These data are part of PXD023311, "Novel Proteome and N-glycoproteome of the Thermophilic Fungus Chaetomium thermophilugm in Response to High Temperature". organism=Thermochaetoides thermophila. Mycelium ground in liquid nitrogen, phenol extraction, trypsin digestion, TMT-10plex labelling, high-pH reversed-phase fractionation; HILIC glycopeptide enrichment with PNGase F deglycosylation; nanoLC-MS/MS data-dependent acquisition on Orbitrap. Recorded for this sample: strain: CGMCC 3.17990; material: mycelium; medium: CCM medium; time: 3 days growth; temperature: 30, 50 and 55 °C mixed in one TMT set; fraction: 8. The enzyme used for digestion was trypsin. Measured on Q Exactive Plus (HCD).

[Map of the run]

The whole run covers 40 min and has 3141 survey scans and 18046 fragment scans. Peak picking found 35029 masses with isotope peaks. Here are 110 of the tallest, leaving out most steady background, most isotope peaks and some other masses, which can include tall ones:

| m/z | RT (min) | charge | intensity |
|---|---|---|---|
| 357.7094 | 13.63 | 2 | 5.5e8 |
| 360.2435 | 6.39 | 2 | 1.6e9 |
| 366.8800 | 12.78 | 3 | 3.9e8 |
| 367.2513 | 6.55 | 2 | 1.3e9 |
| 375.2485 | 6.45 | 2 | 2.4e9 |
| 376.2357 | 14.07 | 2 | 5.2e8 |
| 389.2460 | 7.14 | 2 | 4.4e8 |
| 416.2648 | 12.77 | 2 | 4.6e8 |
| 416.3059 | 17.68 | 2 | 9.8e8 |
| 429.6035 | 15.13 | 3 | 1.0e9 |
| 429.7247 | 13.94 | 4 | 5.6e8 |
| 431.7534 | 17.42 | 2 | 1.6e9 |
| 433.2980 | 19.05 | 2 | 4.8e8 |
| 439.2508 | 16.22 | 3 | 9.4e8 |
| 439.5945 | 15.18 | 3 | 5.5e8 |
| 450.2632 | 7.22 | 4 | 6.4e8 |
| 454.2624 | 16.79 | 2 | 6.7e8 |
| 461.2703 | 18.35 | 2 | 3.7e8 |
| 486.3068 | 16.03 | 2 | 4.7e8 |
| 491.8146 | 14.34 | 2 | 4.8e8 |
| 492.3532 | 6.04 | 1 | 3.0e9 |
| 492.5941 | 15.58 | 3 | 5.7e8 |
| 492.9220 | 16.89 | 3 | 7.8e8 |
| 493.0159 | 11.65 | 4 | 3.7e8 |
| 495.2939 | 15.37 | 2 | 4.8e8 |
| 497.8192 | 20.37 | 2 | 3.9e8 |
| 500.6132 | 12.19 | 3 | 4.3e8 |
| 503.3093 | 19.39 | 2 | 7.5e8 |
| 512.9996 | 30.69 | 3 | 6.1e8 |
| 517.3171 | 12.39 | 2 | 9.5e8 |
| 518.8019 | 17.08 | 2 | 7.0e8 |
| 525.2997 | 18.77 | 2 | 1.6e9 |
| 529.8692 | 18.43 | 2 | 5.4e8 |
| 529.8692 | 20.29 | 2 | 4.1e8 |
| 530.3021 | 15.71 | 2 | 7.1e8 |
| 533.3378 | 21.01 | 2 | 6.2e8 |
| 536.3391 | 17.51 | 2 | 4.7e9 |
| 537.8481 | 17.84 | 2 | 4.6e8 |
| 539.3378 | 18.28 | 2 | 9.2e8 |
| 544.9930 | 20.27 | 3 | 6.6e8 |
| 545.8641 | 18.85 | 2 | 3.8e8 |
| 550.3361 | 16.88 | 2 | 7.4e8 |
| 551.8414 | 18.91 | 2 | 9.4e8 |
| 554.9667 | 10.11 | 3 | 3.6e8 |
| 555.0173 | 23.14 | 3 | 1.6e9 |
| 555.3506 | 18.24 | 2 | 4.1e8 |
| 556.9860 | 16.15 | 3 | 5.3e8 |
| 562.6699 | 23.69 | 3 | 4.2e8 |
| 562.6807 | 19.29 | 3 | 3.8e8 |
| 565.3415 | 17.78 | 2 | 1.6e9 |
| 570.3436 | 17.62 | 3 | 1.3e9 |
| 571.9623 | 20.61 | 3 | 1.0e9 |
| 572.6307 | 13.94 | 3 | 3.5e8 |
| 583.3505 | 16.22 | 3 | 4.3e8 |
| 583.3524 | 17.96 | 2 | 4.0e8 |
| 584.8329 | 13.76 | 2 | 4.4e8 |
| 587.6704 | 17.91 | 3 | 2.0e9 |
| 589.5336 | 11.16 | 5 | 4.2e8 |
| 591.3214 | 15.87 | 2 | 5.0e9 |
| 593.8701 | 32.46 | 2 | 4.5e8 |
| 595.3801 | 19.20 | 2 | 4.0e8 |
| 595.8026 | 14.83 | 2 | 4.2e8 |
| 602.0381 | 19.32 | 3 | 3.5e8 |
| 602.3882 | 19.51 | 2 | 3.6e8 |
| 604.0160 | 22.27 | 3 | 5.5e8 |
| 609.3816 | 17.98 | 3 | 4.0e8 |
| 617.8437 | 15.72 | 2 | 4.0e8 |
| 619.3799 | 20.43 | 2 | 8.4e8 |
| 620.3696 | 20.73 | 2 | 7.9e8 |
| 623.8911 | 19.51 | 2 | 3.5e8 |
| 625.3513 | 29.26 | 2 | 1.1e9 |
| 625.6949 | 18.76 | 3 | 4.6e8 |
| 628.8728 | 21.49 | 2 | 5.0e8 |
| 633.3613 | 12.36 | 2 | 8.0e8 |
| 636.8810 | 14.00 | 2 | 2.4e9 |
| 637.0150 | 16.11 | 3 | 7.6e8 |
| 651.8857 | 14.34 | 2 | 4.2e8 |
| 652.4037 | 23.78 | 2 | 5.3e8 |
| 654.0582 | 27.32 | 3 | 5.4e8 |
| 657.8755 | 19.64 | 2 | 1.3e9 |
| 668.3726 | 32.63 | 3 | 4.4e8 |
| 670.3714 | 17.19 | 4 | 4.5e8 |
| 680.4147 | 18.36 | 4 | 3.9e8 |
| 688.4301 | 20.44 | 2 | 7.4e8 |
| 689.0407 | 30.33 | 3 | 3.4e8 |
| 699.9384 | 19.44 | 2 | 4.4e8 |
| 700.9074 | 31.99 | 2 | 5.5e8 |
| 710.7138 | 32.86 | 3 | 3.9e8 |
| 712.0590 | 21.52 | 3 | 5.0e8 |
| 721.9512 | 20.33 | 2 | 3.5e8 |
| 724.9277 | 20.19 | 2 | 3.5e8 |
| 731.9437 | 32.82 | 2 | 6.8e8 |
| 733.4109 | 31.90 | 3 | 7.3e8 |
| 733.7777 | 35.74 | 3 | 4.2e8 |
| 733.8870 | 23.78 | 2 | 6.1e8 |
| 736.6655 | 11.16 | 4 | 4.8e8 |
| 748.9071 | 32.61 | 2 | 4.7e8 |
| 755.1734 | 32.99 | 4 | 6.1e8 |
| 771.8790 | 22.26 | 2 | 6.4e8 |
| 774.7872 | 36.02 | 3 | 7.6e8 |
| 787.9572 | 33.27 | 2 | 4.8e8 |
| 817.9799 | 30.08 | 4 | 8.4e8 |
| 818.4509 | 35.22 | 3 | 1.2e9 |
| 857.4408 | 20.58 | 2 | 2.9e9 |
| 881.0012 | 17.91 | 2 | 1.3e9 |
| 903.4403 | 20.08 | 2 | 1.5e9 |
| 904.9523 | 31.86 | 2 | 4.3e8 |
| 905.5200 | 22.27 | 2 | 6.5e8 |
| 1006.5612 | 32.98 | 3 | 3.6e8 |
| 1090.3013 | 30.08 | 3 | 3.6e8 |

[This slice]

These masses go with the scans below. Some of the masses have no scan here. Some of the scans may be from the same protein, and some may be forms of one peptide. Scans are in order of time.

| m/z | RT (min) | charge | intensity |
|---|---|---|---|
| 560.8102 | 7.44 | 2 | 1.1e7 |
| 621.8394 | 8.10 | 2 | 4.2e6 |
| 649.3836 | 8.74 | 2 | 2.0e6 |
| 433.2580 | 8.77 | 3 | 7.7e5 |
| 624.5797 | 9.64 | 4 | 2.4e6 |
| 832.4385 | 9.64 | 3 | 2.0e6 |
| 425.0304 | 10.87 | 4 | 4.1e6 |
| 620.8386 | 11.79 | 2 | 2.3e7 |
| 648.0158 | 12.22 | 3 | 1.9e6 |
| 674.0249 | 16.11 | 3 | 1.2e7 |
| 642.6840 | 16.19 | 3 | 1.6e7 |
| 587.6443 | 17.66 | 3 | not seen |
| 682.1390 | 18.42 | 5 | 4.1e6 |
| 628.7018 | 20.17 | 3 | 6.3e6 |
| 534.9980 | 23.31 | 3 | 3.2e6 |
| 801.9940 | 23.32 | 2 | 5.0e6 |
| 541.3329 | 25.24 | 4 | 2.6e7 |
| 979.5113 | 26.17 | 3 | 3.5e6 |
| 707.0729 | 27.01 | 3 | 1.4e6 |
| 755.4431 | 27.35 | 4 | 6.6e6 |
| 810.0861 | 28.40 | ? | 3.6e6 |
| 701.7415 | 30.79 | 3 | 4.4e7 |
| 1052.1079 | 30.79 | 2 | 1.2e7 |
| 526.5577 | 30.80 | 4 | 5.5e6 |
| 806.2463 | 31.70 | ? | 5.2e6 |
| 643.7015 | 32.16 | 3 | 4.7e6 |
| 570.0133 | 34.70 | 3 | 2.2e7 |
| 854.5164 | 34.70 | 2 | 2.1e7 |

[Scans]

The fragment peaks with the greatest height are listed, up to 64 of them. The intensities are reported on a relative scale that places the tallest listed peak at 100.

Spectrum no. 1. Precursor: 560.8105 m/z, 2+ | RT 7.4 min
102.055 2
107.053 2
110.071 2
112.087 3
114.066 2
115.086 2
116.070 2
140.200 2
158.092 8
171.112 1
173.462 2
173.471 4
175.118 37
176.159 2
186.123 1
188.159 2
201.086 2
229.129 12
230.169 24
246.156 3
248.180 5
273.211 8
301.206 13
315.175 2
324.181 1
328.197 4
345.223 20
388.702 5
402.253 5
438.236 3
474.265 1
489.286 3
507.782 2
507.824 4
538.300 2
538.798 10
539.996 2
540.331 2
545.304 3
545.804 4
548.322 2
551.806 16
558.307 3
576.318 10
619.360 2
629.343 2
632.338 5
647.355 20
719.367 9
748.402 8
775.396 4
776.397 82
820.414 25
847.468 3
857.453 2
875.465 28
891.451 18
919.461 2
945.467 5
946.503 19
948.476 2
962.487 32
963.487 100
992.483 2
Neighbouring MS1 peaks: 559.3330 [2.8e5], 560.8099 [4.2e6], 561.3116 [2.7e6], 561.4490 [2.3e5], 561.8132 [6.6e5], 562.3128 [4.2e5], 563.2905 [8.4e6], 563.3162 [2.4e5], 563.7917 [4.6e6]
Proposed peptide: [TMT6plex]-ATSSAEVAR - 0.99
Peak labels: Imm-E (102.055), Imm-R-NH3 (112.087), y1-NH3+ (158.092), VA internal (171.112), y1+ (175.118), AE internal (201.086), y2-NH3+ (229.129), whole tag (230.169), y2+ (246.156), a1+ (273.211), b1+ (301.206), y3-NH3+ (328.197), y3+ (345.223), b2+ (402.253), y4+ (474.265), b3+ (489.286), y5+ (545.304), a4+ (548.322), prec-H2O++ (551.806), b4-H2O+ (558.307), b4+ (576.318), a5+ (619.360), b5-H2O+ (629.343), y6+ (632.338), b5+ (647.355), y7+ (719.367), a6+ (748.402), b6+ (776.397), y8+ (820.414), a7+ (847.468), b7-H2O+ (857.453), b7+ (875.465), b8+ (946.503)

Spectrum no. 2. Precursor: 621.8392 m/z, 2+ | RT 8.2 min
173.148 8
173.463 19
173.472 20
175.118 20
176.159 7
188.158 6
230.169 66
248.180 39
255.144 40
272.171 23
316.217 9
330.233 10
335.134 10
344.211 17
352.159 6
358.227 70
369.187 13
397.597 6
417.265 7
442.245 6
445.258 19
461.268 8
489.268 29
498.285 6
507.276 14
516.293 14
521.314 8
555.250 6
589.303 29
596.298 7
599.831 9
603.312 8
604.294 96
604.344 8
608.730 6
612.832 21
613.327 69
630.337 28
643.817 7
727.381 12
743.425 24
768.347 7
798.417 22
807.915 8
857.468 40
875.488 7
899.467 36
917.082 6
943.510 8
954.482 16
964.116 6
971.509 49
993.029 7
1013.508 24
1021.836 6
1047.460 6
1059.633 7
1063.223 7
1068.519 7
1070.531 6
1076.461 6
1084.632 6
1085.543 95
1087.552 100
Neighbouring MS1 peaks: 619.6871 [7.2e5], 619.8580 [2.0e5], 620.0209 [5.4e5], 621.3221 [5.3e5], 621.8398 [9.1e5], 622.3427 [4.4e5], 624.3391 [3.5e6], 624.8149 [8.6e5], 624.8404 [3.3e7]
Proposed peptide: [TMT6plex]-NTANLNNPR - 0.99
Peak labels: y1+ (175.118), whole tag (230.169), y2-NH3+ (255.144), y2+ (272.171), a1+ (316.217), b1+ (344.211), y3-NH3+ (369.187), a2+ (417.265), b2+ (445.258), b3-H2O+ (498.285), b3+ (516.293), prec-H2O++ (612.832), prec-NH3++ (613.327), b4+ (630.337), y6+ (727.381), b5+ (743.425), y7+ (798.417), b6+ (857.468), y8+ (899.467), a7+ (943.510), b7-NH3+ (954.482), b7+ (971.509)

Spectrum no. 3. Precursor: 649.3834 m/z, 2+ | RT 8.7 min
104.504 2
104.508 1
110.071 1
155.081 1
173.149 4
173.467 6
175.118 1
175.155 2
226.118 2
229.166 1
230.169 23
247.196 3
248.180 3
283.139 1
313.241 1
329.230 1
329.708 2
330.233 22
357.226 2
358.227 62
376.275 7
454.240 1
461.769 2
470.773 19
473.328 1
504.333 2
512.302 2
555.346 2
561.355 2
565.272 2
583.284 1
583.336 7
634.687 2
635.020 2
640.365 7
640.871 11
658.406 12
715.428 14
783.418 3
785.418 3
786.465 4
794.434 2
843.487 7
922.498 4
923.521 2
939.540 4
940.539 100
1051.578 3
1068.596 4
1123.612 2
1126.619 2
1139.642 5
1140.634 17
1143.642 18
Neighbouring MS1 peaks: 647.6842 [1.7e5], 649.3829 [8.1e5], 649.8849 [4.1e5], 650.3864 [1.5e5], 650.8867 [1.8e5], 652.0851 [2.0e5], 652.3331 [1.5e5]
Proposed peptide: [TMT6plex]-QPGAGPGQK[TMT6plex] - 0.99
Peak labels: PG internal (155.081), PGA internal (226.118), whole tag (230.169), PGQ internal (283.139), y4++ (329.708), a1+ (330.233), b1+ (358.227), y1+ (376.275), y8++ (470.773), y2+ (504.333), b3+ (512.302), a4+ (555.346), y3+ (561.355), b4+ (583.336), b5+ (640.365), prec-NH3++ (640.871), y4+ (658.406), y5+ (715.428), y6+ (786.465), b7+ (794.434), y7+ (843.487), b8+ (922.498), y8-NH3+ (923.521), y8+ (940.539)

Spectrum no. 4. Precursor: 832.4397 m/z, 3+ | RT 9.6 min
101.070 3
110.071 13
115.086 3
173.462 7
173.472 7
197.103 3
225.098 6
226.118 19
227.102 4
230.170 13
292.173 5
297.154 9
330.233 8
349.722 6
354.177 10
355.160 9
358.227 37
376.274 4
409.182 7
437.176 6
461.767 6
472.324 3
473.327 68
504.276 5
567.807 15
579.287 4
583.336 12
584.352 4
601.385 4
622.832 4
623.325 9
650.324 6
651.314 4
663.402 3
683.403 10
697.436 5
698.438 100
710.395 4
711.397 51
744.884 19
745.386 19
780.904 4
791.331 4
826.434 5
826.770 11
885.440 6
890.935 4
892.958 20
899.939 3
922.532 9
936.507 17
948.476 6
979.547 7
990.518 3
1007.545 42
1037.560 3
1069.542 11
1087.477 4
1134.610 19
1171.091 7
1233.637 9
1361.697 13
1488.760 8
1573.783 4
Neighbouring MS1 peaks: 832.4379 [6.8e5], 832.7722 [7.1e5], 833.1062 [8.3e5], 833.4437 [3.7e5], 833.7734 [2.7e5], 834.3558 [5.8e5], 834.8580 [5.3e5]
Proposed peptide: [TMT6plex]-QPQQPQAPEQPDSHPQPK[TMT6plex] - 0.99
Peak labels: Imm-Q (101.070), Imm-H (110.071), SH-CO internal (197.103), SH internal (225.098), PQ internal (226.118), PE internal (227.102), whole tag (230.170), PQA internal (297.154), a1+ (330.233), y4++ (349.722), PQQ internal (354.177), PEQ internal (355.160), b1+ (358.227), y1+ (376.274), PDSH internal (437.176), y6++ (461.767), y2+ (473.327), y8++ (567.807), PQQPQ internal (579.287), b3+ (583.336), y3+ (601.385), y9-H2O++ (622.832), y9-NH3++ (623.325), PQQPQA internal (650.324), a4+ (683.403), y4+ (698.438), b4+ (711.397), y11++ (744.884), y11++ M+1 (745.386), prec-H2O+++ (826.434), prec-NH3+++ (826.770), y14++ (892.958), y6+ (922.532), b6+ (936.507), y15-NH3++ (948.476), a7+ (979.547), b7-NH3+ (990.518), b7+ (1007.545), y7+ (1037.560), y17++ (1069.542), y8+ (1134.610), b9+ (1233.637), b10+ (1361.697), y11+ (1488.760), b12+ (1573.783)

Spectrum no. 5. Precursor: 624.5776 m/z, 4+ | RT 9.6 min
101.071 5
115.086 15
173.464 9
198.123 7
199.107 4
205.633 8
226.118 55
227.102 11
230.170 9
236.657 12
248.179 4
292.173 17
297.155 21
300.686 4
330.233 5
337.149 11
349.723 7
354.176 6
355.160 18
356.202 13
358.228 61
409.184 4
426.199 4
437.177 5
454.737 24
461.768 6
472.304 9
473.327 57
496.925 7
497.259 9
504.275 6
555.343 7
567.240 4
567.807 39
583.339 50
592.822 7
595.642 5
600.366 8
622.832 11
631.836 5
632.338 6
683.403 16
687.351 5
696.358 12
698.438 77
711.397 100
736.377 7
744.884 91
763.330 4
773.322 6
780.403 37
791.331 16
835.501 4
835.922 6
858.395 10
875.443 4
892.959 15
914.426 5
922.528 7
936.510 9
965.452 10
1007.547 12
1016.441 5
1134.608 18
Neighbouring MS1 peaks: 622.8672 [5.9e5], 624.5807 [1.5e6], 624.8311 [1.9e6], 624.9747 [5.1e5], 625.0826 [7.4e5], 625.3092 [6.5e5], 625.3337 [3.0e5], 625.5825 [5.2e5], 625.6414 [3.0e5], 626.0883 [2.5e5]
Same neutral mass as scan 4, in a different charge state and at about the same time. Shared peaks include scan 4's y4+, y4++, y6+, y6++, y8+, y8++, y11++ and y14++.
Proposed peptide: [TMT6plex]-QPQQPQAPEQPDSHPQPK[TMT6plex] - 0.99
Peak labels: Imm-Q (101.071), PQ-CO internal (198.123), PE-CO internal (199.107), PQ internal (226.118), PE internal (227.102), whole tag (230.170), PQA internal (297.155), a1+ (330.233), PEQ-H2O internal (337.149), y4++ (349.723), PQQ internal (354.176), PEQ internal (355.160), b1+ (358.228), QAPE internal (426.199), PDSH internal (437.177), y6++ (461.768), y2+ (473.327), y11+++ (496.925), y11+++ M+1 (497.259), a3+ (555.343), PEQPD internal (567.240), y8++ (567.807), b3+ (583.339), y14+++ (595.642), y9-H2O++ (622.832), y9++ (631.836), y9++ M+1 (632.338), a4+ (683.403), y10-H2O++ (687.351), y10++ (696.358), y4+ (698.438), b4+ (711.397), y11-NH3++ (736.377), y11++ (744.884), y12++ (780.403), y5+ (835.501), y13-NH3++ (835.922), y14++ (892.959), y6+ (922.528), b6+ (936.510), b7+ (1007.547), y8+ (1134.608)

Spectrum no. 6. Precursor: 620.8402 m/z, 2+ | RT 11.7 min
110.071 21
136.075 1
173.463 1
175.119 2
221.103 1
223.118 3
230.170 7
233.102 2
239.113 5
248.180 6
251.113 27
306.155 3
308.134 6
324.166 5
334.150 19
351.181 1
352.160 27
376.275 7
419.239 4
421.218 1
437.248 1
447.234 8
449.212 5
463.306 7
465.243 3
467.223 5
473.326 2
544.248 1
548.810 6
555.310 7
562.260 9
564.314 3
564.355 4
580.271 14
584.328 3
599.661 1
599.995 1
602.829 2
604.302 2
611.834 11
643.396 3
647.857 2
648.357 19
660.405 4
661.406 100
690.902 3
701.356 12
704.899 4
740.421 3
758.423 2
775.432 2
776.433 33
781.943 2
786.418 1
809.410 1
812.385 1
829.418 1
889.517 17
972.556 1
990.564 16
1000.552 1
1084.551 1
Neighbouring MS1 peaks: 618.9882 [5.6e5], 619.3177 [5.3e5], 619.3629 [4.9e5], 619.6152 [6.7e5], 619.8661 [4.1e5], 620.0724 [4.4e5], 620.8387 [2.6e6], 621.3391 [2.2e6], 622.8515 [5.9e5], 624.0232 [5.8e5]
Proposed peptide: [Acetyl]-AHTIDPTSK[TMT6plex] - 0.99
Peak labels: Imm-H (110.071), HT-H2O internal (221.103), a2+ (223.118), whole tag (230.170), b2-H2O+ (233.102), HT internal (239.113), b2+ (251.113), a3+ (324.166), b3-H2O+ (334.150), b3+ (352.160), y1+ (376.275), a4+ (437.248), b4-H2O+ (447.234), y2+ (463.306), b4+ (465.243), HTID internal (467.223), y8-H2O++ (555.310), b5-H2O+ (562.260), y8++ (564.314), y3+ (564.355), b5+ (580.271), prec-H2O++ (611.834), y4-H2O+ (643.396), y4+ (661.406), y5-H2O+ (758.423), y5+ (776.433), y6+ (889.517), y7-H2O+ (972.556), y7+ (990.564)

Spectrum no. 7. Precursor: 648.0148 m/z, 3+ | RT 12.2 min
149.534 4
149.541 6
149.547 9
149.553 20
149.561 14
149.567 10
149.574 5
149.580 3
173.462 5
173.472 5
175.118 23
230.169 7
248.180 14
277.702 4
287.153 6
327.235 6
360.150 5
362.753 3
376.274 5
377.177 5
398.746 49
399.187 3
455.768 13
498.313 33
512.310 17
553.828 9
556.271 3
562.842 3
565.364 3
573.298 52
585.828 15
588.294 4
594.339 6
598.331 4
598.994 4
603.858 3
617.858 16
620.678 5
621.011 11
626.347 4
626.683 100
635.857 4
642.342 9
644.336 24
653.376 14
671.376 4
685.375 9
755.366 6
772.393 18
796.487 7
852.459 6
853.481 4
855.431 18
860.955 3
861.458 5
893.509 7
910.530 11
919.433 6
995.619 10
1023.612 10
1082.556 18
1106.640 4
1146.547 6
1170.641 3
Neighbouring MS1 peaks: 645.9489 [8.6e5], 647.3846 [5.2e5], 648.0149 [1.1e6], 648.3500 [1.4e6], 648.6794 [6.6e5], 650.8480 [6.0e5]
Proposed peptide: [TMT6plex]-RPVVDGGIM[Oxidation]QAPVSDR - 0.99
Peak labels: y1+ (175.118), whole tag (230.169), y5++ (287.153), y3-NH3+ (360.150), y3+ (377.177), b5++ (398.746), PVSD internal (399.187), b7++ (455.768), b8++ (512.310), y5-NH3+ (556.271), b3-NH3+ (565.364), y5+ (573.298), b9++ (585.828), prec-CH4SO+++ (626.683), prec-NH3+++ (642.342), y6+ (644.336), b11++ (685.375), y7-NH3+ (755.366), y7+ (772.393), b5+ (796.487), y8-CH4SO+ (855.431), b7-NH3+ (893.509), b7+ (910.530), y8+ (919.433), a8+ (995.619), b8+ (1023.612), y11-CH4SO+ (1082.556), y11+ (1146.547), b9+ (1170.641)

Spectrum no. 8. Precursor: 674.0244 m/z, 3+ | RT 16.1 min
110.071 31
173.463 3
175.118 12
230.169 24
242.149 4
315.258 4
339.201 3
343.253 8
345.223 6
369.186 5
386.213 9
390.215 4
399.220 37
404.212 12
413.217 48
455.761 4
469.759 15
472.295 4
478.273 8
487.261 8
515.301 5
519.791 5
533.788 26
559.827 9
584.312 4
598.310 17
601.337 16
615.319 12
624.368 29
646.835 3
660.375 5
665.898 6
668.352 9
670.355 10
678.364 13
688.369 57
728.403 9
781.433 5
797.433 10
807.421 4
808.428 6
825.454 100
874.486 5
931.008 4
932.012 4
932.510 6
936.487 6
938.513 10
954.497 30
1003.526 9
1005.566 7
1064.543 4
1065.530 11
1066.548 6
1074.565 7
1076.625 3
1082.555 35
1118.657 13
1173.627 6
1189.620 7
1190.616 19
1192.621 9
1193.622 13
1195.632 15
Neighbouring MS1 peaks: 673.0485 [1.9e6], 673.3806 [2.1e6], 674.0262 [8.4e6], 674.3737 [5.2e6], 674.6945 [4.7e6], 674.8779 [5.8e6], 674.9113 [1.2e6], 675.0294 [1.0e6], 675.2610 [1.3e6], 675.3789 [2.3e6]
Proposed peptide: [TMT6plex]-LEESHLQEPLQTPNR - 0.99
Peak labels: Imm-H (110.071), y1+ (175.118), whole tag (230.169), LQ internal (242.149), a1+ (315.258), PLQ internal (339.201), b1+ (343.253), y3-NH3+ (369.186), y3+ (386.213), b5-H2O++ (404.212), b5++ (413.217), b6++ (469.759), b2+ (472.295), y4+ (487.261), b7++ (533.788), b8++ (598.310), b3+ (601.337), y5+ (615.319), b9++ (646.835), a4+ (660.375), prec-NH3+++ (668.352), b4-H2O+ (670.355), b4+ (688.369), y6+ (728.403), b5-H2O+ (807.421), y7-NH3+ (808.428), y7+ (825.454), y8-H2O+ (936.487), b6+ (938.513), y8+ (954.497), y9-H2O+ (1064.543), y9-NH3+ (1065.530), y9+ (1082.555)

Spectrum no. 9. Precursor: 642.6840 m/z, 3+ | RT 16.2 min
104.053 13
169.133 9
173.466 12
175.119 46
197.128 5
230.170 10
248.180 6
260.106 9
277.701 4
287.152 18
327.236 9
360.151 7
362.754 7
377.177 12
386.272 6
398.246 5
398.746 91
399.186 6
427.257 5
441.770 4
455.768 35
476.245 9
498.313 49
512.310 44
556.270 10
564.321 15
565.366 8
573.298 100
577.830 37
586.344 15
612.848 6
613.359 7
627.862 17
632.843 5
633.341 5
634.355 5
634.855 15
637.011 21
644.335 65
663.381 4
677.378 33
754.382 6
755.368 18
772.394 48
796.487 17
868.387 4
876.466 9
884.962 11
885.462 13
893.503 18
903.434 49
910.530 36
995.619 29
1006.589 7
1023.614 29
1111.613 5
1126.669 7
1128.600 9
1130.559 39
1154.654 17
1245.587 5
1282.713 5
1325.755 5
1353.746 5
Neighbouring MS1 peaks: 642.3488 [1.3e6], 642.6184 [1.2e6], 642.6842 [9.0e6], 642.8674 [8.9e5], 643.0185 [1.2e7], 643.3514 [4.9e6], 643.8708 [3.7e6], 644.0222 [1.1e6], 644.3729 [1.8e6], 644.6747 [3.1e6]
Against scan 7, this peptide measures about 15.99 Da lighter. Shared peaks include scan 7's b8+, b8++, y1+, y3+, y5+, y5++, y6+ and y7+. Moved by the same mass, divided by the ion's charge: that scan's b9+ to 1154.654, b9++ to 577.830, b11++ to 677.378, y8+ to 903.434, y11+ to 1130.559.
Proposed peptide: [TMT6plex]-RPVVDGGIMQAPVSDR - 0.99
Peak labels: Imm-M (104.053), PV-CO internal (169.133), y1+ (175.119), PV internal (197.128), whole tag (230.170), MQ internal (260.106), y5++ (287.152), y3-NH3+ (360.151), y3+ (377.177), b1+ (386.272), b5++ (398.746), PVSD internal (399.186), b6++ (427.257), b7++ (455.768), y4+ (476.245), b8++ (512.310), y5-NH3+ (556.270), b3-NH3+ (565.366), y5+ (573.298), b9++ (577.830), b10-NH3++ (633.341), prec-NH3+++ (637.011), y6+ (644.335), b11++ (677.378), y7-H2O+ (754.382), y7-NH3+ (755.368), y7+ (772.394), b5+ (796.487), b15++ (876.466), b7-NH3+ (893.503), y8+ (903.434), b7+ (910.530), a8+ (995.619), b8-NH3+ (1006.589), b8+ (1023.614), y11+ (1130.559), b9+ (1154.654), y12+ (1245.587), b10+ (1282.713), a11+ (1325.755), b11+ (1353.746)

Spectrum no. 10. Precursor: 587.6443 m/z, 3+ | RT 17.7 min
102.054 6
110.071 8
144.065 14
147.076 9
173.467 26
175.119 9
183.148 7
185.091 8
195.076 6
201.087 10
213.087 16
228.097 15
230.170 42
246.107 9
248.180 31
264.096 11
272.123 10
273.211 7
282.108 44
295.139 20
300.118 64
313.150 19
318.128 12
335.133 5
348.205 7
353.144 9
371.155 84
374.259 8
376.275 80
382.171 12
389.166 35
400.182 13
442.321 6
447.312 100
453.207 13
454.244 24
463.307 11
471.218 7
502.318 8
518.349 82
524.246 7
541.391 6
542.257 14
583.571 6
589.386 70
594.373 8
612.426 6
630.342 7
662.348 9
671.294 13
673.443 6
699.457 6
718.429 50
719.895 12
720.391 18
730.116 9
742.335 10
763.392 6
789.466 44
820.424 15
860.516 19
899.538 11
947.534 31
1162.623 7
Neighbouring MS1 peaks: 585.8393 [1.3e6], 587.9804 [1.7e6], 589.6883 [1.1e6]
Proposed peptide: [Acetyl]-TSSALPSQSAAEAAAK[TMT6plex] - 0.99
Peak labels: Imm-E (102.054), b1+ (144.065), PS internal (185.091), AE internal (201.087), b2-H2O+ (213.087), SSA-H2O internal (228.097), whole tag (230.170), SSA internal (246.107), AAE internal (272.123), PSQ-H2O internal (295.139), b3-H2O+ (300.118), PSQ internal (313.150), b3+ (318.128), b4-H2O+ (371.155), y1+ (376.275), b4+ (389.166), PSQS internal (400.182), y2+ (447.312), PSQSA internal (471.218), y3+ (518.349), PSQSAA internal (542.257), y4+ (589.386), y11++ (630.342), y5+ (718.429), y6+ (789.466), y8+ (947.534), y10+ (1162.623)
Probable second peptide in the scan: [TMT6plex]-LVVASAEPTC[Carbamidomethyl]QK[TMT6plex], charge 3, m/z 587.67; its peaks: b2+ (442.321), b3+ (541.391), b4+ (612.426), b5+ (699.457), b7+ (899.538)

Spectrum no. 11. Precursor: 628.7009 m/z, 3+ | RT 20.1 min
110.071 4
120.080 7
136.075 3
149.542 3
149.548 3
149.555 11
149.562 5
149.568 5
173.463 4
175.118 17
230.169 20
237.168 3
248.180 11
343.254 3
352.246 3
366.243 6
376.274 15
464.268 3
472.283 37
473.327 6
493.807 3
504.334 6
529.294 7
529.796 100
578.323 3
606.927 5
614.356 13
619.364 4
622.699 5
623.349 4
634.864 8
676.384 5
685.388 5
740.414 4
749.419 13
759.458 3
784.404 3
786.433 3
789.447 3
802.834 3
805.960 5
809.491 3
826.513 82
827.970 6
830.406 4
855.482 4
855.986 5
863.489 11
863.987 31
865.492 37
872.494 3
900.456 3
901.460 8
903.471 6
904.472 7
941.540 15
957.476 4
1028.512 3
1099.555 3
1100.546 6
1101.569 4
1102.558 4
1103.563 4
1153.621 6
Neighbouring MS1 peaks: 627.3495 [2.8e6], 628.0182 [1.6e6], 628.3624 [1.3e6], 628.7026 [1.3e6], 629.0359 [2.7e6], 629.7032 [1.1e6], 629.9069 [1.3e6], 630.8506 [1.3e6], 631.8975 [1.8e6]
Proposed peptide: [TMT6plex]-GSK[TMT6plex]PDDPLTQIVR - 0.99
Peak labels: y1+ (175.118), whole tag (230.169), b3++ (366.243), b5++ (472.283), b6++ (529.796), b7++ (578.323), prec-H2O+++ (622.699), b8++ (634.864), b9-H2O++ (676.384), b9++ (685.388), b10-H2O++ (740.414), b10++ (749.419), b11++ (805.960), y7-NH3+ (809.491), y7+ (826.513), y8+ (941.540), y10+ (1153.621)

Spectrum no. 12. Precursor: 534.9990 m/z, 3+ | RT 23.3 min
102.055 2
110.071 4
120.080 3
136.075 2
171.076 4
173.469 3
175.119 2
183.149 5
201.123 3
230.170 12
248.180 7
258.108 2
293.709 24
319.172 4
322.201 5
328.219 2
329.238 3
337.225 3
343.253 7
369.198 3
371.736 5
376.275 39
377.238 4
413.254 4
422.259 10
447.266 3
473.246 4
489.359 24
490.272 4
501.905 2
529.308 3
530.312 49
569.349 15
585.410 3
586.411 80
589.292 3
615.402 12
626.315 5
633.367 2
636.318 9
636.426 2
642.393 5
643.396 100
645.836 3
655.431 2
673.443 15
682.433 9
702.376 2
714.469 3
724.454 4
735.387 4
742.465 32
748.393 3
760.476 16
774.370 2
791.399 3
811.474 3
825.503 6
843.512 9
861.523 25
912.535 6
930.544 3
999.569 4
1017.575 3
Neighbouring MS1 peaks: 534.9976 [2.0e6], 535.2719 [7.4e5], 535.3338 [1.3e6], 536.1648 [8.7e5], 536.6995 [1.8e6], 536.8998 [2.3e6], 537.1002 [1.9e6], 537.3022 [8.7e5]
Proposed peptide: [TMT6plex]-VSNLVTSSPLK[TMT6plex] - 0.99
Peak labels: VT internal (201.123), whole tag (230.170), y3++ (293.709), y4-H2O++ (328.219), b1+ (329.238), y4++ (337.225), y5-H2O++ (371.736), y1+ (376.275), y6-H2O++ (422.259), y2+ (489.359), b3+ (530.312), y3+ (586.411), a4+ (615.402), b4+ (643.396), y4-H2O+ (655.431), y4+ (673.443), a5+ (714.469), b5-H2O+ (724.454), b5+ (742.465), y5+ (760.476), b6-H2O+ (825.503), b6+ (843.512), y6+ (861.523), b7-H2O+ (912.535), b7+ (930.544), b8-H2O+ (999.569), b8+ (1017.575)

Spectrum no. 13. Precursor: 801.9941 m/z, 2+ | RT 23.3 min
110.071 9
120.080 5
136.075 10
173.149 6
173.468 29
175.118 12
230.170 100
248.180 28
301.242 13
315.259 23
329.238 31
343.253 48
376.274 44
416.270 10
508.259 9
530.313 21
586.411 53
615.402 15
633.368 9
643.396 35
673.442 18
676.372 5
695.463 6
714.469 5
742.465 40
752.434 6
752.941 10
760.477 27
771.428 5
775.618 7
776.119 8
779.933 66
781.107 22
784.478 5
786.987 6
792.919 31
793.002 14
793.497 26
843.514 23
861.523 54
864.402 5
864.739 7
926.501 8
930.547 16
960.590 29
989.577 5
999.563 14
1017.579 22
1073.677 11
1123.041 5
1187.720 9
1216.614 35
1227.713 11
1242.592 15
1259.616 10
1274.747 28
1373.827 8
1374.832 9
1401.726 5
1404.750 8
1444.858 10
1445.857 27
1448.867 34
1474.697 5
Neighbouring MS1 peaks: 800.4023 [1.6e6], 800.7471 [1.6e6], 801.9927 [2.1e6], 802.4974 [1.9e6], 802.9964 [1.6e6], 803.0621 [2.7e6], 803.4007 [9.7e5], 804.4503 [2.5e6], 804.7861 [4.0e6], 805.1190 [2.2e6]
The same neutral mass as scan 12, in a different charge state and at about the same time. Recurring here: scan 12's b6+, b7+, b8+, y1+, y3+, y4+, y5+ and y6+.
Proposed peptide: [TMT6plex]-VSNLVTSSPLK[TMT6plex] - 0.99
Peak labels: whole tag (230.170), a1+ (301.242), b1+ (329.238), y1+ (376.274), b2+ (416.270), b3+ (530.313), y3+ (586.411), a4+ (615.402), b4+ (643.396), y4+ (673.442), a5+ (714.469), b5+ (742.465), y5+ (760.477), b6+ (843.514), y6+ (861.523), b7+ (930.547), y7+ (960.590), a8+ (989.577), b8-H2O+ (999.563), b8+ (1017.579), y8+ (1073.677), y9+ (1187.720), b10+ (1227.713), y10+ (1274.747)

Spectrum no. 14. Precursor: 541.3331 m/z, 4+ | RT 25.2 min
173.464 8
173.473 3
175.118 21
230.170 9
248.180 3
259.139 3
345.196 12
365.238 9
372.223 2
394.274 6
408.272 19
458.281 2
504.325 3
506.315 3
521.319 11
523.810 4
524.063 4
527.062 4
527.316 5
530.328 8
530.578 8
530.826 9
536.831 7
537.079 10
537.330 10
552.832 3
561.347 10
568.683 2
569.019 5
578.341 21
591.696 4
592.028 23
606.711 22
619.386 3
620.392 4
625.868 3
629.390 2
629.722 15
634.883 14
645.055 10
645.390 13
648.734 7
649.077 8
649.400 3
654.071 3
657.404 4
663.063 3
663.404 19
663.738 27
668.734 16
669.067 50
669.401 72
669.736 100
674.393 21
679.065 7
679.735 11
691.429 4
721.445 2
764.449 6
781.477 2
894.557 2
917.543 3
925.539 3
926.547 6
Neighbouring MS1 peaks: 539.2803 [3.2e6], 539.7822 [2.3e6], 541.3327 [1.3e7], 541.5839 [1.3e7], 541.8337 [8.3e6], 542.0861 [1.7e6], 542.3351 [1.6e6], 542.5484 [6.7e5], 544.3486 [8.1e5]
Proposed peptide: none found

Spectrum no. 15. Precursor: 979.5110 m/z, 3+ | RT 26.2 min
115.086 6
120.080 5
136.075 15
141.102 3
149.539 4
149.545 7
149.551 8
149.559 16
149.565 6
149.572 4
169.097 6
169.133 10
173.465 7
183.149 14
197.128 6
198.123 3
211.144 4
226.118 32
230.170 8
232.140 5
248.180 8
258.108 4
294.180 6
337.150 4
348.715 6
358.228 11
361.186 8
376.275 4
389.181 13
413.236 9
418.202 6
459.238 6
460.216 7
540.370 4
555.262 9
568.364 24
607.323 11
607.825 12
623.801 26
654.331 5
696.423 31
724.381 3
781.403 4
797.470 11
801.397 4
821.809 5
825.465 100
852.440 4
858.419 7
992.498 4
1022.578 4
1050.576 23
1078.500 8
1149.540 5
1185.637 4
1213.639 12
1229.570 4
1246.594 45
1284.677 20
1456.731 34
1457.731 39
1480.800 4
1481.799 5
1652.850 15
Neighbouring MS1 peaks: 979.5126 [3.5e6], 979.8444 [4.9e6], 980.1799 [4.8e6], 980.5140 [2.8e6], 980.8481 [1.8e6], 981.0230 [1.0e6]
Proposed peptide: [TMT6plex]-GAPIQEPQYAPVPIPAGYGFVHGEGR - 0.99
Peak labels: Imm-F (120.080), Imm-Y (136.075), AP-CO internal (141.102), AP internal (169.097), PV-CO internal (169.133), PI-CO internal (183.149), PV internal (197.128), PQ-CO internal (198.123), PI internal (211.144), PQ internal (226.118), whole tag (230.170), y2+ (232.140), QE internal (258.108), PVP internal (294.180), b2+ (358.228), y3+ (361.186), PQY internal (389.181), y4+ (418.202), PQYA internal (460.216), a4+ (540.370), y5+ (555.262), b4+ (568.364), y12++ (623.801), y6+ (654.331), b5+ (696.423), a6+ (797.470), y7+ (801.397), b6+ (825.465), y8+ (858.419), a8+ (1022.578), b8+ (1050.576), y10+ (1078.500), y11+ (1149.540), a9+ (1185.637), b9+ (1213.639), y12-NH3+ (1229.570), y12+ (1246.594), b10+ (1284.677), y14+ (1456.731), y14+ M+1 (1457.731), b12+ (1480.800), b12+ M+1 (1481.799), y16+ (1652.850)

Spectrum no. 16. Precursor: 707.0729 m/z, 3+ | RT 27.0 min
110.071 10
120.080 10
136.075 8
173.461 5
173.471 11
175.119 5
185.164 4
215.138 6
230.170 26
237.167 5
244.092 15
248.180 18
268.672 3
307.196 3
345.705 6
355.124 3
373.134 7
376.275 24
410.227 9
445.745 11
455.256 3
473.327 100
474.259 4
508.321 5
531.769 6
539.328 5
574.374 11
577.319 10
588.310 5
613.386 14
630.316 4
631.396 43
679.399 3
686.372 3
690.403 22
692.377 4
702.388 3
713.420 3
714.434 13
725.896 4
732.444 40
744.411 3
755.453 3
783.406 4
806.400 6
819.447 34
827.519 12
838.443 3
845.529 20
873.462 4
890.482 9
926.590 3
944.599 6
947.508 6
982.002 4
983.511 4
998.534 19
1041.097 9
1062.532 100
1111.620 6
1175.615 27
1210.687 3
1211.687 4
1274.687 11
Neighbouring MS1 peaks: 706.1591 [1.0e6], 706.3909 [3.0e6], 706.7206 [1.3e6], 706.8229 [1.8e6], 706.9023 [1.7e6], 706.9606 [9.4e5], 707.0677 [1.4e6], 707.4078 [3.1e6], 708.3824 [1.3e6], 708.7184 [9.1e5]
Proposed peptide: [TMT6plex]-VM[Oxidation]TLEAGDIVLTGTPK[TMT6plex] - 0.99
Peak labels: TL internal (215.138), whole tag (230.170), y2++ (237.167), AGD internal (244.092), y4-H2O++ (307.196), EAGD internal (373.134), y1+ (376.275), y2+ (473.327), y3+ (574.374), b3+ (577.319), y4-H2O+ (613.386), y4+ (631.396), b4+ (690.403), y5-H2O+ (714.434), y5+ (732.444), b5-CH4SO+ (755.453), b5+ (819.447), y6-H2O+ (827.519), y6+ (845.529), b6+ (890.482), y7-H2O+ (926.590), y7+ (944.599), b7+ (947.508), b8-CH4SO+ (998.534), b8+ (1062.532), b9-CH4SO+ (1111.620), b9+ (1175.615), b10-CH4SO+ (1210.687), b10-CH4SO+ M+1 (1211.687), b10+ (1274.687)

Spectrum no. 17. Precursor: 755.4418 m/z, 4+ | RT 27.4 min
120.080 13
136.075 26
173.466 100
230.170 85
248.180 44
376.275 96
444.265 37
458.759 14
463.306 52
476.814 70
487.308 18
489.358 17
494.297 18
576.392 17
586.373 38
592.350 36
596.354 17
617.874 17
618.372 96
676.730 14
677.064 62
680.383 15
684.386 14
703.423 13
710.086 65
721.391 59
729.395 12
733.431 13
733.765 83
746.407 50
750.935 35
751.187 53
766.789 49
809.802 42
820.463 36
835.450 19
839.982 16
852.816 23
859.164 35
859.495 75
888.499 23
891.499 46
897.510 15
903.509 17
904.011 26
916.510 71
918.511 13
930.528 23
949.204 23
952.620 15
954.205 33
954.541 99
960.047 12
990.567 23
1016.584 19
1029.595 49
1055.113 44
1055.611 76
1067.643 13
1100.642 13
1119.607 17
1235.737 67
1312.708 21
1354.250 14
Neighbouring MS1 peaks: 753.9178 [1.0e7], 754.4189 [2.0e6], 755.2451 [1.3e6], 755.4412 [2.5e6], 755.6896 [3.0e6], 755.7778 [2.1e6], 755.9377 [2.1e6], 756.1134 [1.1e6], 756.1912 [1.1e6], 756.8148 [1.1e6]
Proposed peptide: [TMT6plex]-VDGK[TMT6plex]ELEEAK[TMT6plex]IEVAVEESK[TMT6plex] - 0.99
Peak labels: whole tag (230.170), y1+ (376.275), b2+ (444.265), y2+ (463.306), K[TMT6plex]E internal (487.308), b5++ (494.297), y3+ (592.350), b10+++ (596.354), b12+++ (677.064), b13+++ (710.086), y4+ (721.391), b14+++ (733.765), prec-H2O++++ (750.935), prec-NH3++++ (751.187), b15+++ (766.789), b16+++ (809.802), y5+ (820.463), b17+++ (852.816), y17+++ (859.164), y17+++ M+1 (859.495), y6+ (891.499), y18+++ (897.510), y13++ (960.047), y7+ (990.567), y14++ (1016.584), b13-H2O++ (1055.611), y8+ (1119.607)

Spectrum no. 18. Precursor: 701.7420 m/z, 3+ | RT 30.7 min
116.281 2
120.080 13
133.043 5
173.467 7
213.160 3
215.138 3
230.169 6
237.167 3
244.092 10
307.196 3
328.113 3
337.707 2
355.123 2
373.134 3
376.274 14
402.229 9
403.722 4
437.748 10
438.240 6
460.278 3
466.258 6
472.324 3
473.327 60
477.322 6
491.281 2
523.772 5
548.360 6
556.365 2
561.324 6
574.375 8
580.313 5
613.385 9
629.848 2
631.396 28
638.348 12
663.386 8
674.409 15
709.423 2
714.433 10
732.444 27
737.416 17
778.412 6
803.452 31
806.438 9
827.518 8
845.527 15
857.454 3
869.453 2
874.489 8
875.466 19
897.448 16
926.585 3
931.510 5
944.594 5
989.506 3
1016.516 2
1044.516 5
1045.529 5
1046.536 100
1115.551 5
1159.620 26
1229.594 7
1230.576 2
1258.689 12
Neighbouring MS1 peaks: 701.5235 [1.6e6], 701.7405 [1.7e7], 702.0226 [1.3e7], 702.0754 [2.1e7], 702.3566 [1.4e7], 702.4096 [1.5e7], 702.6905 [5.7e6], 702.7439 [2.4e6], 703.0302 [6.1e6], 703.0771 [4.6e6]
Relative to scan 16, this peptide measures about 15.99 Da lighter. The peaks in common include scan 16's y1+, y2+, y2++, y3+, y4+, y5+, y6+ and y7+. Shifted by that mass: scan 16's b3+ to 561.324, b4+ to 674.409, b5+ to 803.452, b6+ to 874.489, b7+ to 931.510.
Proposed peptide: [TMT6plex]-VMTLEAGDIVLTGTPK[TMT6plex] - 0.99
Peak labels: IV internal (213.160), TL internal (215.138), whole tag (230.169), y2++ (237.167), AGD internal (244.092), y4-H2O++ (307.196), EAGD internal (373.134), y1+ (376.274), b2+ (460.278), y2+ (473.327), y3-H2O+ (556.365), b3+ (561.324), y3+ (574.375), y4-H2O+ (613.385), y4+ (631.396), b4+ (674.409), y5-H2O+ (714.433), y5+ (732.444), b5+ (803.452), y6-H2O+ (827.518), y6+ (845.527), b6+ (874.489), y7-H2O+ (926.585), b7+ (931.510), y7+ (944.594), b8+ (1046.536), b9+ (1159.620), b10+ (1258.689)
Probable second peptide in the scan: [TMT6plex]-GFGFVC[Carbamidomethyl]FANPDDATK[TMT6plex], charge 3, m/z 702.02; its peaks: y2+ (477.322), b3+ (491.281), y3+ (548.360), b4+ (638.348), y4+ (663.386), b5+ (737.416), y5+ (778.412), y6+ (875.466), b6+ (897.448), y7+ (989.506), b7+ (1044.516), b8+ (1115.551), b9+ (1229.594)

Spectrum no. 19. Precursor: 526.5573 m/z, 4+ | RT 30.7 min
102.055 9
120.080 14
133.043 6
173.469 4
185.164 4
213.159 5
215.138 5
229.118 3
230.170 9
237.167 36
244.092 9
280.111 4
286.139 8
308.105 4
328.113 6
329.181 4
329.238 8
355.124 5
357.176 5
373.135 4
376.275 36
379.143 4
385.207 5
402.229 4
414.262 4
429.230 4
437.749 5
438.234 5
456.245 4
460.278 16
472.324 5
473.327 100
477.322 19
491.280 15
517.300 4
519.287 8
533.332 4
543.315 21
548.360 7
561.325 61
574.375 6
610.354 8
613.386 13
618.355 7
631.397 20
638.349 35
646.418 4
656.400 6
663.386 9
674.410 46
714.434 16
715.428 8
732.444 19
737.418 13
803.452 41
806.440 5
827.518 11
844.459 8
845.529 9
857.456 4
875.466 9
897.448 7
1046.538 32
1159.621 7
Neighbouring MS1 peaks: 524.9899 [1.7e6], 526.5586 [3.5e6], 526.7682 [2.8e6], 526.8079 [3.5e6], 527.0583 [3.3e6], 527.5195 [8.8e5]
The same neutral mass as scan 18, at another charge and at about the same time. Recurring here: that scan's b9+, y1+, y2+, y2++, y3+, y4+, y5+ and y6+.
Proposed peptide: [TMT6plex]-VMTLEAGDIVLTGTPK[TMT6plex] - 0.99
Peak labels: Imm-E (102.055), IV-CO internal (185.164), IV internal (213.159), TL internal (215.138), DI internal (229.118), whole tag (230.170), y2++ (237.167), AGD internal (244.092), GDI internal (286.139), b1+ (329.238), AGDI internal (357.176), EAGD internal (373.135), y1+ (376.275), GDIV internal (385.207), y6-H2O++ (414.262), b2+ (460.278), y2+ (473.327), a3+ (533.332), b3-H2O+ (543.315), b3+ (561.325), y3+ (574.375), y4-H2O+ (613.386), y4+ (631.397), a4+ (646.418), b4-H2O+ (656.400), b4+ (674.410), y5-H2O+ (714.434), y5+ (732.444), b5+ (803.452), y6-H2O+ (827.518), y6+ (845.529), b8+ (1046.538), b9+ (1159.621)
Probable second peptide in the scan: [TMT6plex]-GFGFVC[Carbamidomethyl]FANPDDATK[TMT6plex], charge 4, m/z 526.77; its peaks: y2+ (477.322), b3+ (491.280), y3+ (548.360), b4+ (638.349), y4+ (663.386), b5+ (737.418), y6+ (875.466), b6+ (897.448)

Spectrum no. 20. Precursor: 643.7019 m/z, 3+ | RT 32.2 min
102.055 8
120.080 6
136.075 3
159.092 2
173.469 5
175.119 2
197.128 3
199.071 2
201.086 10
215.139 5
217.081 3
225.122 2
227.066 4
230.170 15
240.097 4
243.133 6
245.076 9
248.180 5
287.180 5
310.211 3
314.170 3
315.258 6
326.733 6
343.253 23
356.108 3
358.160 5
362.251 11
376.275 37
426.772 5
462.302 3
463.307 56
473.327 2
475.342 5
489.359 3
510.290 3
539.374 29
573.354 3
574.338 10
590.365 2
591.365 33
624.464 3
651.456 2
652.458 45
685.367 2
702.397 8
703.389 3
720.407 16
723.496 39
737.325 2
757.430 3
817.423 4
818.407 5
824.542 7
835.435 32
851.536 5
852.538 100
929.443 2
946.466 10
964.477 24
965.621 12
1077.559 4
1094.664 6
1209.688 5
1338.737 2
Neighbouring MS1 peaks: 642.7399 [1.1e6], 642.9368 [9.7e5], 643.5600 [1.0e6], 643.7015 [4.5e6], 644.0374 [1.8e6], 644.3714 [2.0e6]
Proposed peptide: [TMT6plex]-IPVLAEIEDEQSK[TMT6plex] - 0.99
Peak labels: Imm-E (102.055), PV internal (197.128), AE internal (201.086), EI-CO internal (215.139), ED-CO internal (217.081), EI-H2O internal (225.122), ED-H2O internal (227.066), whole tag (230.170), EI internal (243.133), ED internal (245.076), y3-H2O++ (287.180), PVL internal (310.211), LAE internal (314.170), a1+ (315.258), b1+ (343.253), IED internal (358.160), y1+ (376.275), y2+ (463.307), PVLAE internal (510.290), b3+ (539.374), y3-H2O+ (573.354), y3-NH3+ (574.338), y3+ (591.365), a4+ (624.464), b4+ (652.458), y4-H2O+ (702.397), y4+ (720.407), b5+ (723.496), y5-H2O+ (817.423), y5-NH3+ (818.407), a6+ (824.542), y5+ (835.435), b6+ (852.538), y6-H2O+ (946.466), y6+ (964.477), b7+ (965.621), y7+ (1077.559), b8+ (1094.664), b9+ (1209.688), b10+ (1338.737)

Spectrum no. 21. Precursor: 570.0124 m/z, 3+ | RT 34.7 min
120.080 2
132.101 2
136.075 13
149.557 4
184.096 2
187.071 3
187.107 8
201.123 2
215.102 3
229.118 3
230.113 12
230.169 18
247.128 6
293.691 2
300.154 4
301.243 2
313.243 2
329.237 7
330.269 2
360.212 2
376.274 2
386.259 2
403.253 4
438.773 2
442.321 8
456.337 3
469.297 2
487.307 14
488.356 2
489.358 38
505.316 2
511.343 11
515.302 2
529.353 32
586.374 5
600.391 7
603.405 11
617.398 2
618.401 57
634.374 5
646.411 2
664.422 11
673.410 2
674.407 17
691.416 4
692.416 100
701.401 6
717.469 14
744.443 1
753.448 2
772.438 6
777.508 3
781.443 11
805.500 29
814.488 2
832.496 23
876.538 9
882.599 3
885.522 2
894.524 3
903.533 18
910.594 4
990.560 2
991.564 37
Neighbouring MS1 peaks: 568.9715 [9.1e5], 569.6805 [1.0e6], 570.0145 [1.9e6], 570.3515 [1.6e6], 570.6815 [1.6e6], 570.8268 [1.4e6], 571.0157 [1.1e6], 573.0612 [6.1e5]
Proposed peptide: [TMT6plex]-VLSYIADVEK[TMT6plex]L - 0.99
Peak labels: y1+ (132.101), Imm-Y (136.075), AD internal (187.071), DV-CO internal (187.107), LS internal (201.123), DV internal (215.102), VE internal (229.118), whole tag (230.169), IAD internal (300.154), a1+ (301.243), b1+ (329.237), b2+ (442.321), EK[TMT6plex]-H2O internal (469.297), EK[TMT6plex] internal (487.307), y2+ (489.358), b3-H2O+ (511.343), b3+ (529.353), VEK[TMT6plex] internal (586.374), y3-H2O+ (600.391), y3+ (618.401), a4+ (664.422), b4-H2O+ (674.407), b4+ (692.416), DVEK[TMT6plex] internal (701.401), y4+ (717.469), a5+ (777.508), b5+ (805.500), y5-H2O+ (814.488), y5+ (832.496), b6+ (876.538), y6-H2O+ (885.522), y6+ (903.533), b7+ (991.564)

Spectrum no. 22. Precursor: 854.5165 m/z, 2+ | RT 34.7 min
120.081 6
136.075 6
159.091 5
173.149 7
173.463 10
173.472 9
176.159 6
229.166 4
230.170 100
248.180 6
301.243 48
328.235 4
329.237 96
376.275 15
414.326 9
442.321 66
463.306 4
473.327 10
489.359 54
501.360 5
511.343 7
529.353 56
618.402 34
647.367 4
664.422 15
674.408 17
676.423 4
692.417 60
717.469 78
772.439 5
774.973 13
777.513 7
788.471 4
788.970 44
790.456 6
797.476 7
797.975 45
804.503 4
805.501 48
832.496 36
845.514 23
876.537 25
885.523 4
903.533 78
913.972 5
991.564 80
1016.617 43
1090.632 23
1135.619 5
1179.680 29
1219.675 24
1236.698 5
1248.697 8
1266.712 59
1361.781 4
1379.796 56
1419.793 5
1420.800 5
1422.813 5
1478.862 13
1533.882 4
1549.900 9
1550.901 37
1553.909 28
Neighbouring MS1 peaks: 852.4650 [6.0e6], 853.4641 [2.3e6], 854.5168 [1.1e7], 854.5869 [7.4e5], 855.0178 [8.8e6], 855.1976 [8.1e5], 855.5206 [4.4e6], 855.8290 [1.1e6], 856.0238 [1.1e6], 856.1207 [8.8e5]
Same neutral mass as scan 21, in a different charge state and at about the same time. Recurring here: scan 21's b5+, b6+, b7+, y2+, y3+, y4+, y5+ and y6+.
Proposed peptide: [TMT6plex]-VLSYIADVEK[TMT6plex]L - 0.99
Peak labels: Imm-Y (136.075), whole tag (230.170), a1+ (301.243), b1+ (329.237), a2+ (414.326), b2+ (442.321), y2+ (489.359), a3+ (501.360), b3-H2O+ (511.343), b3+ (529.353), y3+ (618.402), a4+ (664.422), b4-H2O+ (674.408), b4+ (692.417), y4+ (717.469), b10++ (788.970), b5+ (805.501), y5+ (832.496), prec-H2O++ (845.514), b6+ (876.537), y6-H2O+ (885.523), y6+ (903.533), b7+ (991.564), y7+ (1016.617), b8+ (1090.632), y8+ (1179.680), b9+ (1219.675), y9-H2O+ (1248.697), y9+ (1266.712), y10-H2O+ (1361.781), y10+ (1379.796)

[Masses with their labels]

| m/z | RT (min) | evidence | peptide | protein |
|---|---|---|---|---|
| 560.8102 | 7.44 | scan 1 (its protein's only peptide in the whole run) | [TMT6plex]-ATSSAEVAR | Zinc finger domain-containing protein (G0S3Q9) (rests on one peptide) |
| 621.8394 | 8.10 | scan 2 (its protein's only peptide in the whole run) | [TMT6plex]-NTANLNNPR | SEC7 domain-containing protein (G0S4X5) (rests on one peptide) |
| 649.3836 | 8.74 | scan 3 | [TMT6plex]-QPGAGPGQK[TMT6plex] | Uncharacterized protein (G0S0W9) |
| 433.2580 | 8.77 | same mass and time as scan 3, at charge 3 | [TMT6plex]-QPGAGPGQK[TMT6plex] | Uncharacterized protein (G0S0W9) |
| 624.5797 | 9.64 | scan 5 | [TMT6plex]-QPQQPQAPEQPDSHPQPK[TMT6plex] | Uncharacterized protein (G0S0W9) |
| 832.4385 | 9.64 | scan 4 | [TMT6plex]-QPQQPQAPEQPDSHPQPK[TMT6plex] | Uncharacterized protein (G0S0W9) |
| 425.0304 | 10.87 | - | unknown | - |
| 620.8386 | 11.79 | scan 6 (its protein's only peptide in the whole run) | [Acetyl]-AHTIDPTSK[TMT6plex] | DUF2470 domain-containing protein (G0RYE5) (rests on one peptide) |
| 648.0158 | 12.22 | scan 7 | [TMT6plex]-RPVVDGGIM[Oxidation]QAPVSDR | Hydrolase-like protein (G0S4D4) |
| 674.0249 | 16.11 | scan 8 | [TMT6plex]-LEESHLQEPLQTPNR | Uncharacterized protein (G0S0W9) |
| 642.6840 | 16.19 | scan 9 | [TMT6plex]-RPVVDGGIMQAPVSDR | Hydrolase-like protein (G0S4D4) |
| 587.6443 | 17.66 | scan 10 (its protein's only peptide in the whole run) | [Acetyl]-TSSALPSQSAAEAAAK[TMT6plex] | Methyltransferase type 11 domain-containing protein (G0S016) (rests on one peptide) |
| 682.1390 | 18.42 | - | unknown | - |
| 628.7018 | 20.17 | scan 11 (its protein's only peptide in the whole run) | [TMT6plex]-GSK[TMT6plex]PDDPLTQIVR | NSP1 (rests on one peptide) |
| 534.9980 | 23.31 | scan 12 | [TMT6plex]-VSNLVTSSPLK[TMT6plex] | Uncharacterized protein (G0S0W9) |
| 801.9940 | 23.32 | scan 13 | [TMT6plex]-VSNLVTSSPLK[TMT6plex] | Uncharacterized protein (G0S0W9) |
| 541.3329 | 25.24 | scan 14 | unknown | - |
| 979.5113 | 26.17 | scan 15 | [TMT6plex]-GAPIQEPQYAPVPIPAGYGFVHGEGR | Uncharacterized protein (G0S0W9) |
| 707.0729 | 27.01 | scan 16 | [TMT6plex]-VM[Oxidation]TLEAGDIVLTGTPK[TMT6plex] | Fumarylacetoacetase-like C-terminal domain-containing protein (G0SCC0) |
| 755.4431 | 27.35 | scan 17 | [TMT6plex]-VDGK[TMT6plex]ELEEAK[TMT6plex]IEVAVEESK[TMT6plex] | Fumarylacetoacetase-like C-terminal domain-containing protein (G0SCC0) |
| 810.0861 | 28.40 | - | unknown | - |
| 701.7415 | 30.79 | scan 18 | [TMT6plex]-VMTLEAGDIVLTGTPK[TMT6plex] | Fumarylacetoacetase-like C-terminal domain-containing protein (G0SCC0) |
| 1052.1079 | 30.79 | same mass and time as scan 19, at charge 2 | [TMT6plex]-VMTLEAGDIVLTGTPK[TMT6plex] | Fumarylacetoacetase-like C-terminal domain-containing protein (G0SCC0) |
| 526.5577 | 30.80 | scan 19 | [TMT6plex]-VMTLEAGDIVLTGTPK[TMT6plex] | Fumarylacetoacetase-like C-terminal domain-containing protein (G0SCC0) |
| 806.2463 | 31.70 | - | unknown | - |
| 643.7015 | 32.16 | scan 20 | [TMT6plex]-IPVLAEIEDEQSK[TMT6plex] | Uncharacterized protein (G0S0W9) |
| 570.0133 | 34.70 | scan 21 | [TMT6plex]-VLSYIADVEK[TMT6plex]L | Hydrolase-like protein (G0S4D4) |
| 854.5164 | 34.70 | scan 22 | [TMT6plex]-VLSYIADVEK[TMT6plex]L | Hydrolase-like protein (G0S4D4) |

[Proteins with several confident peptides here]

- Scans 3, 4, 5, 8, 12, 13, 15 and 20: 6 peptides of Uncharacterized protein (CTHT_0011520, G0S0W9, Chaetomium thermophilum). These scans cover residues 312-326, 480-488, 683-700, 1274-1284, 1392-1417 and 1944-1956 of its 1990 residues.
- Scans 7, 9, 21 and 22: 2 peptides of Hydrolase-like protein (CTHT_0039780, G0S4D4, Chaetomium thermophilum). These scans cover residues 150-165 and 341-351 of its 351 residues.
- Scans 16, 17, 18 and 19: 2 peptides of Fumarylacetoacetase-like C-terminal domain-containing protein (CTHT_0056680, G0SCC0, Chaetomium thermophilum). These scans cover residues 184-199 and 216-234 of its 242 residues.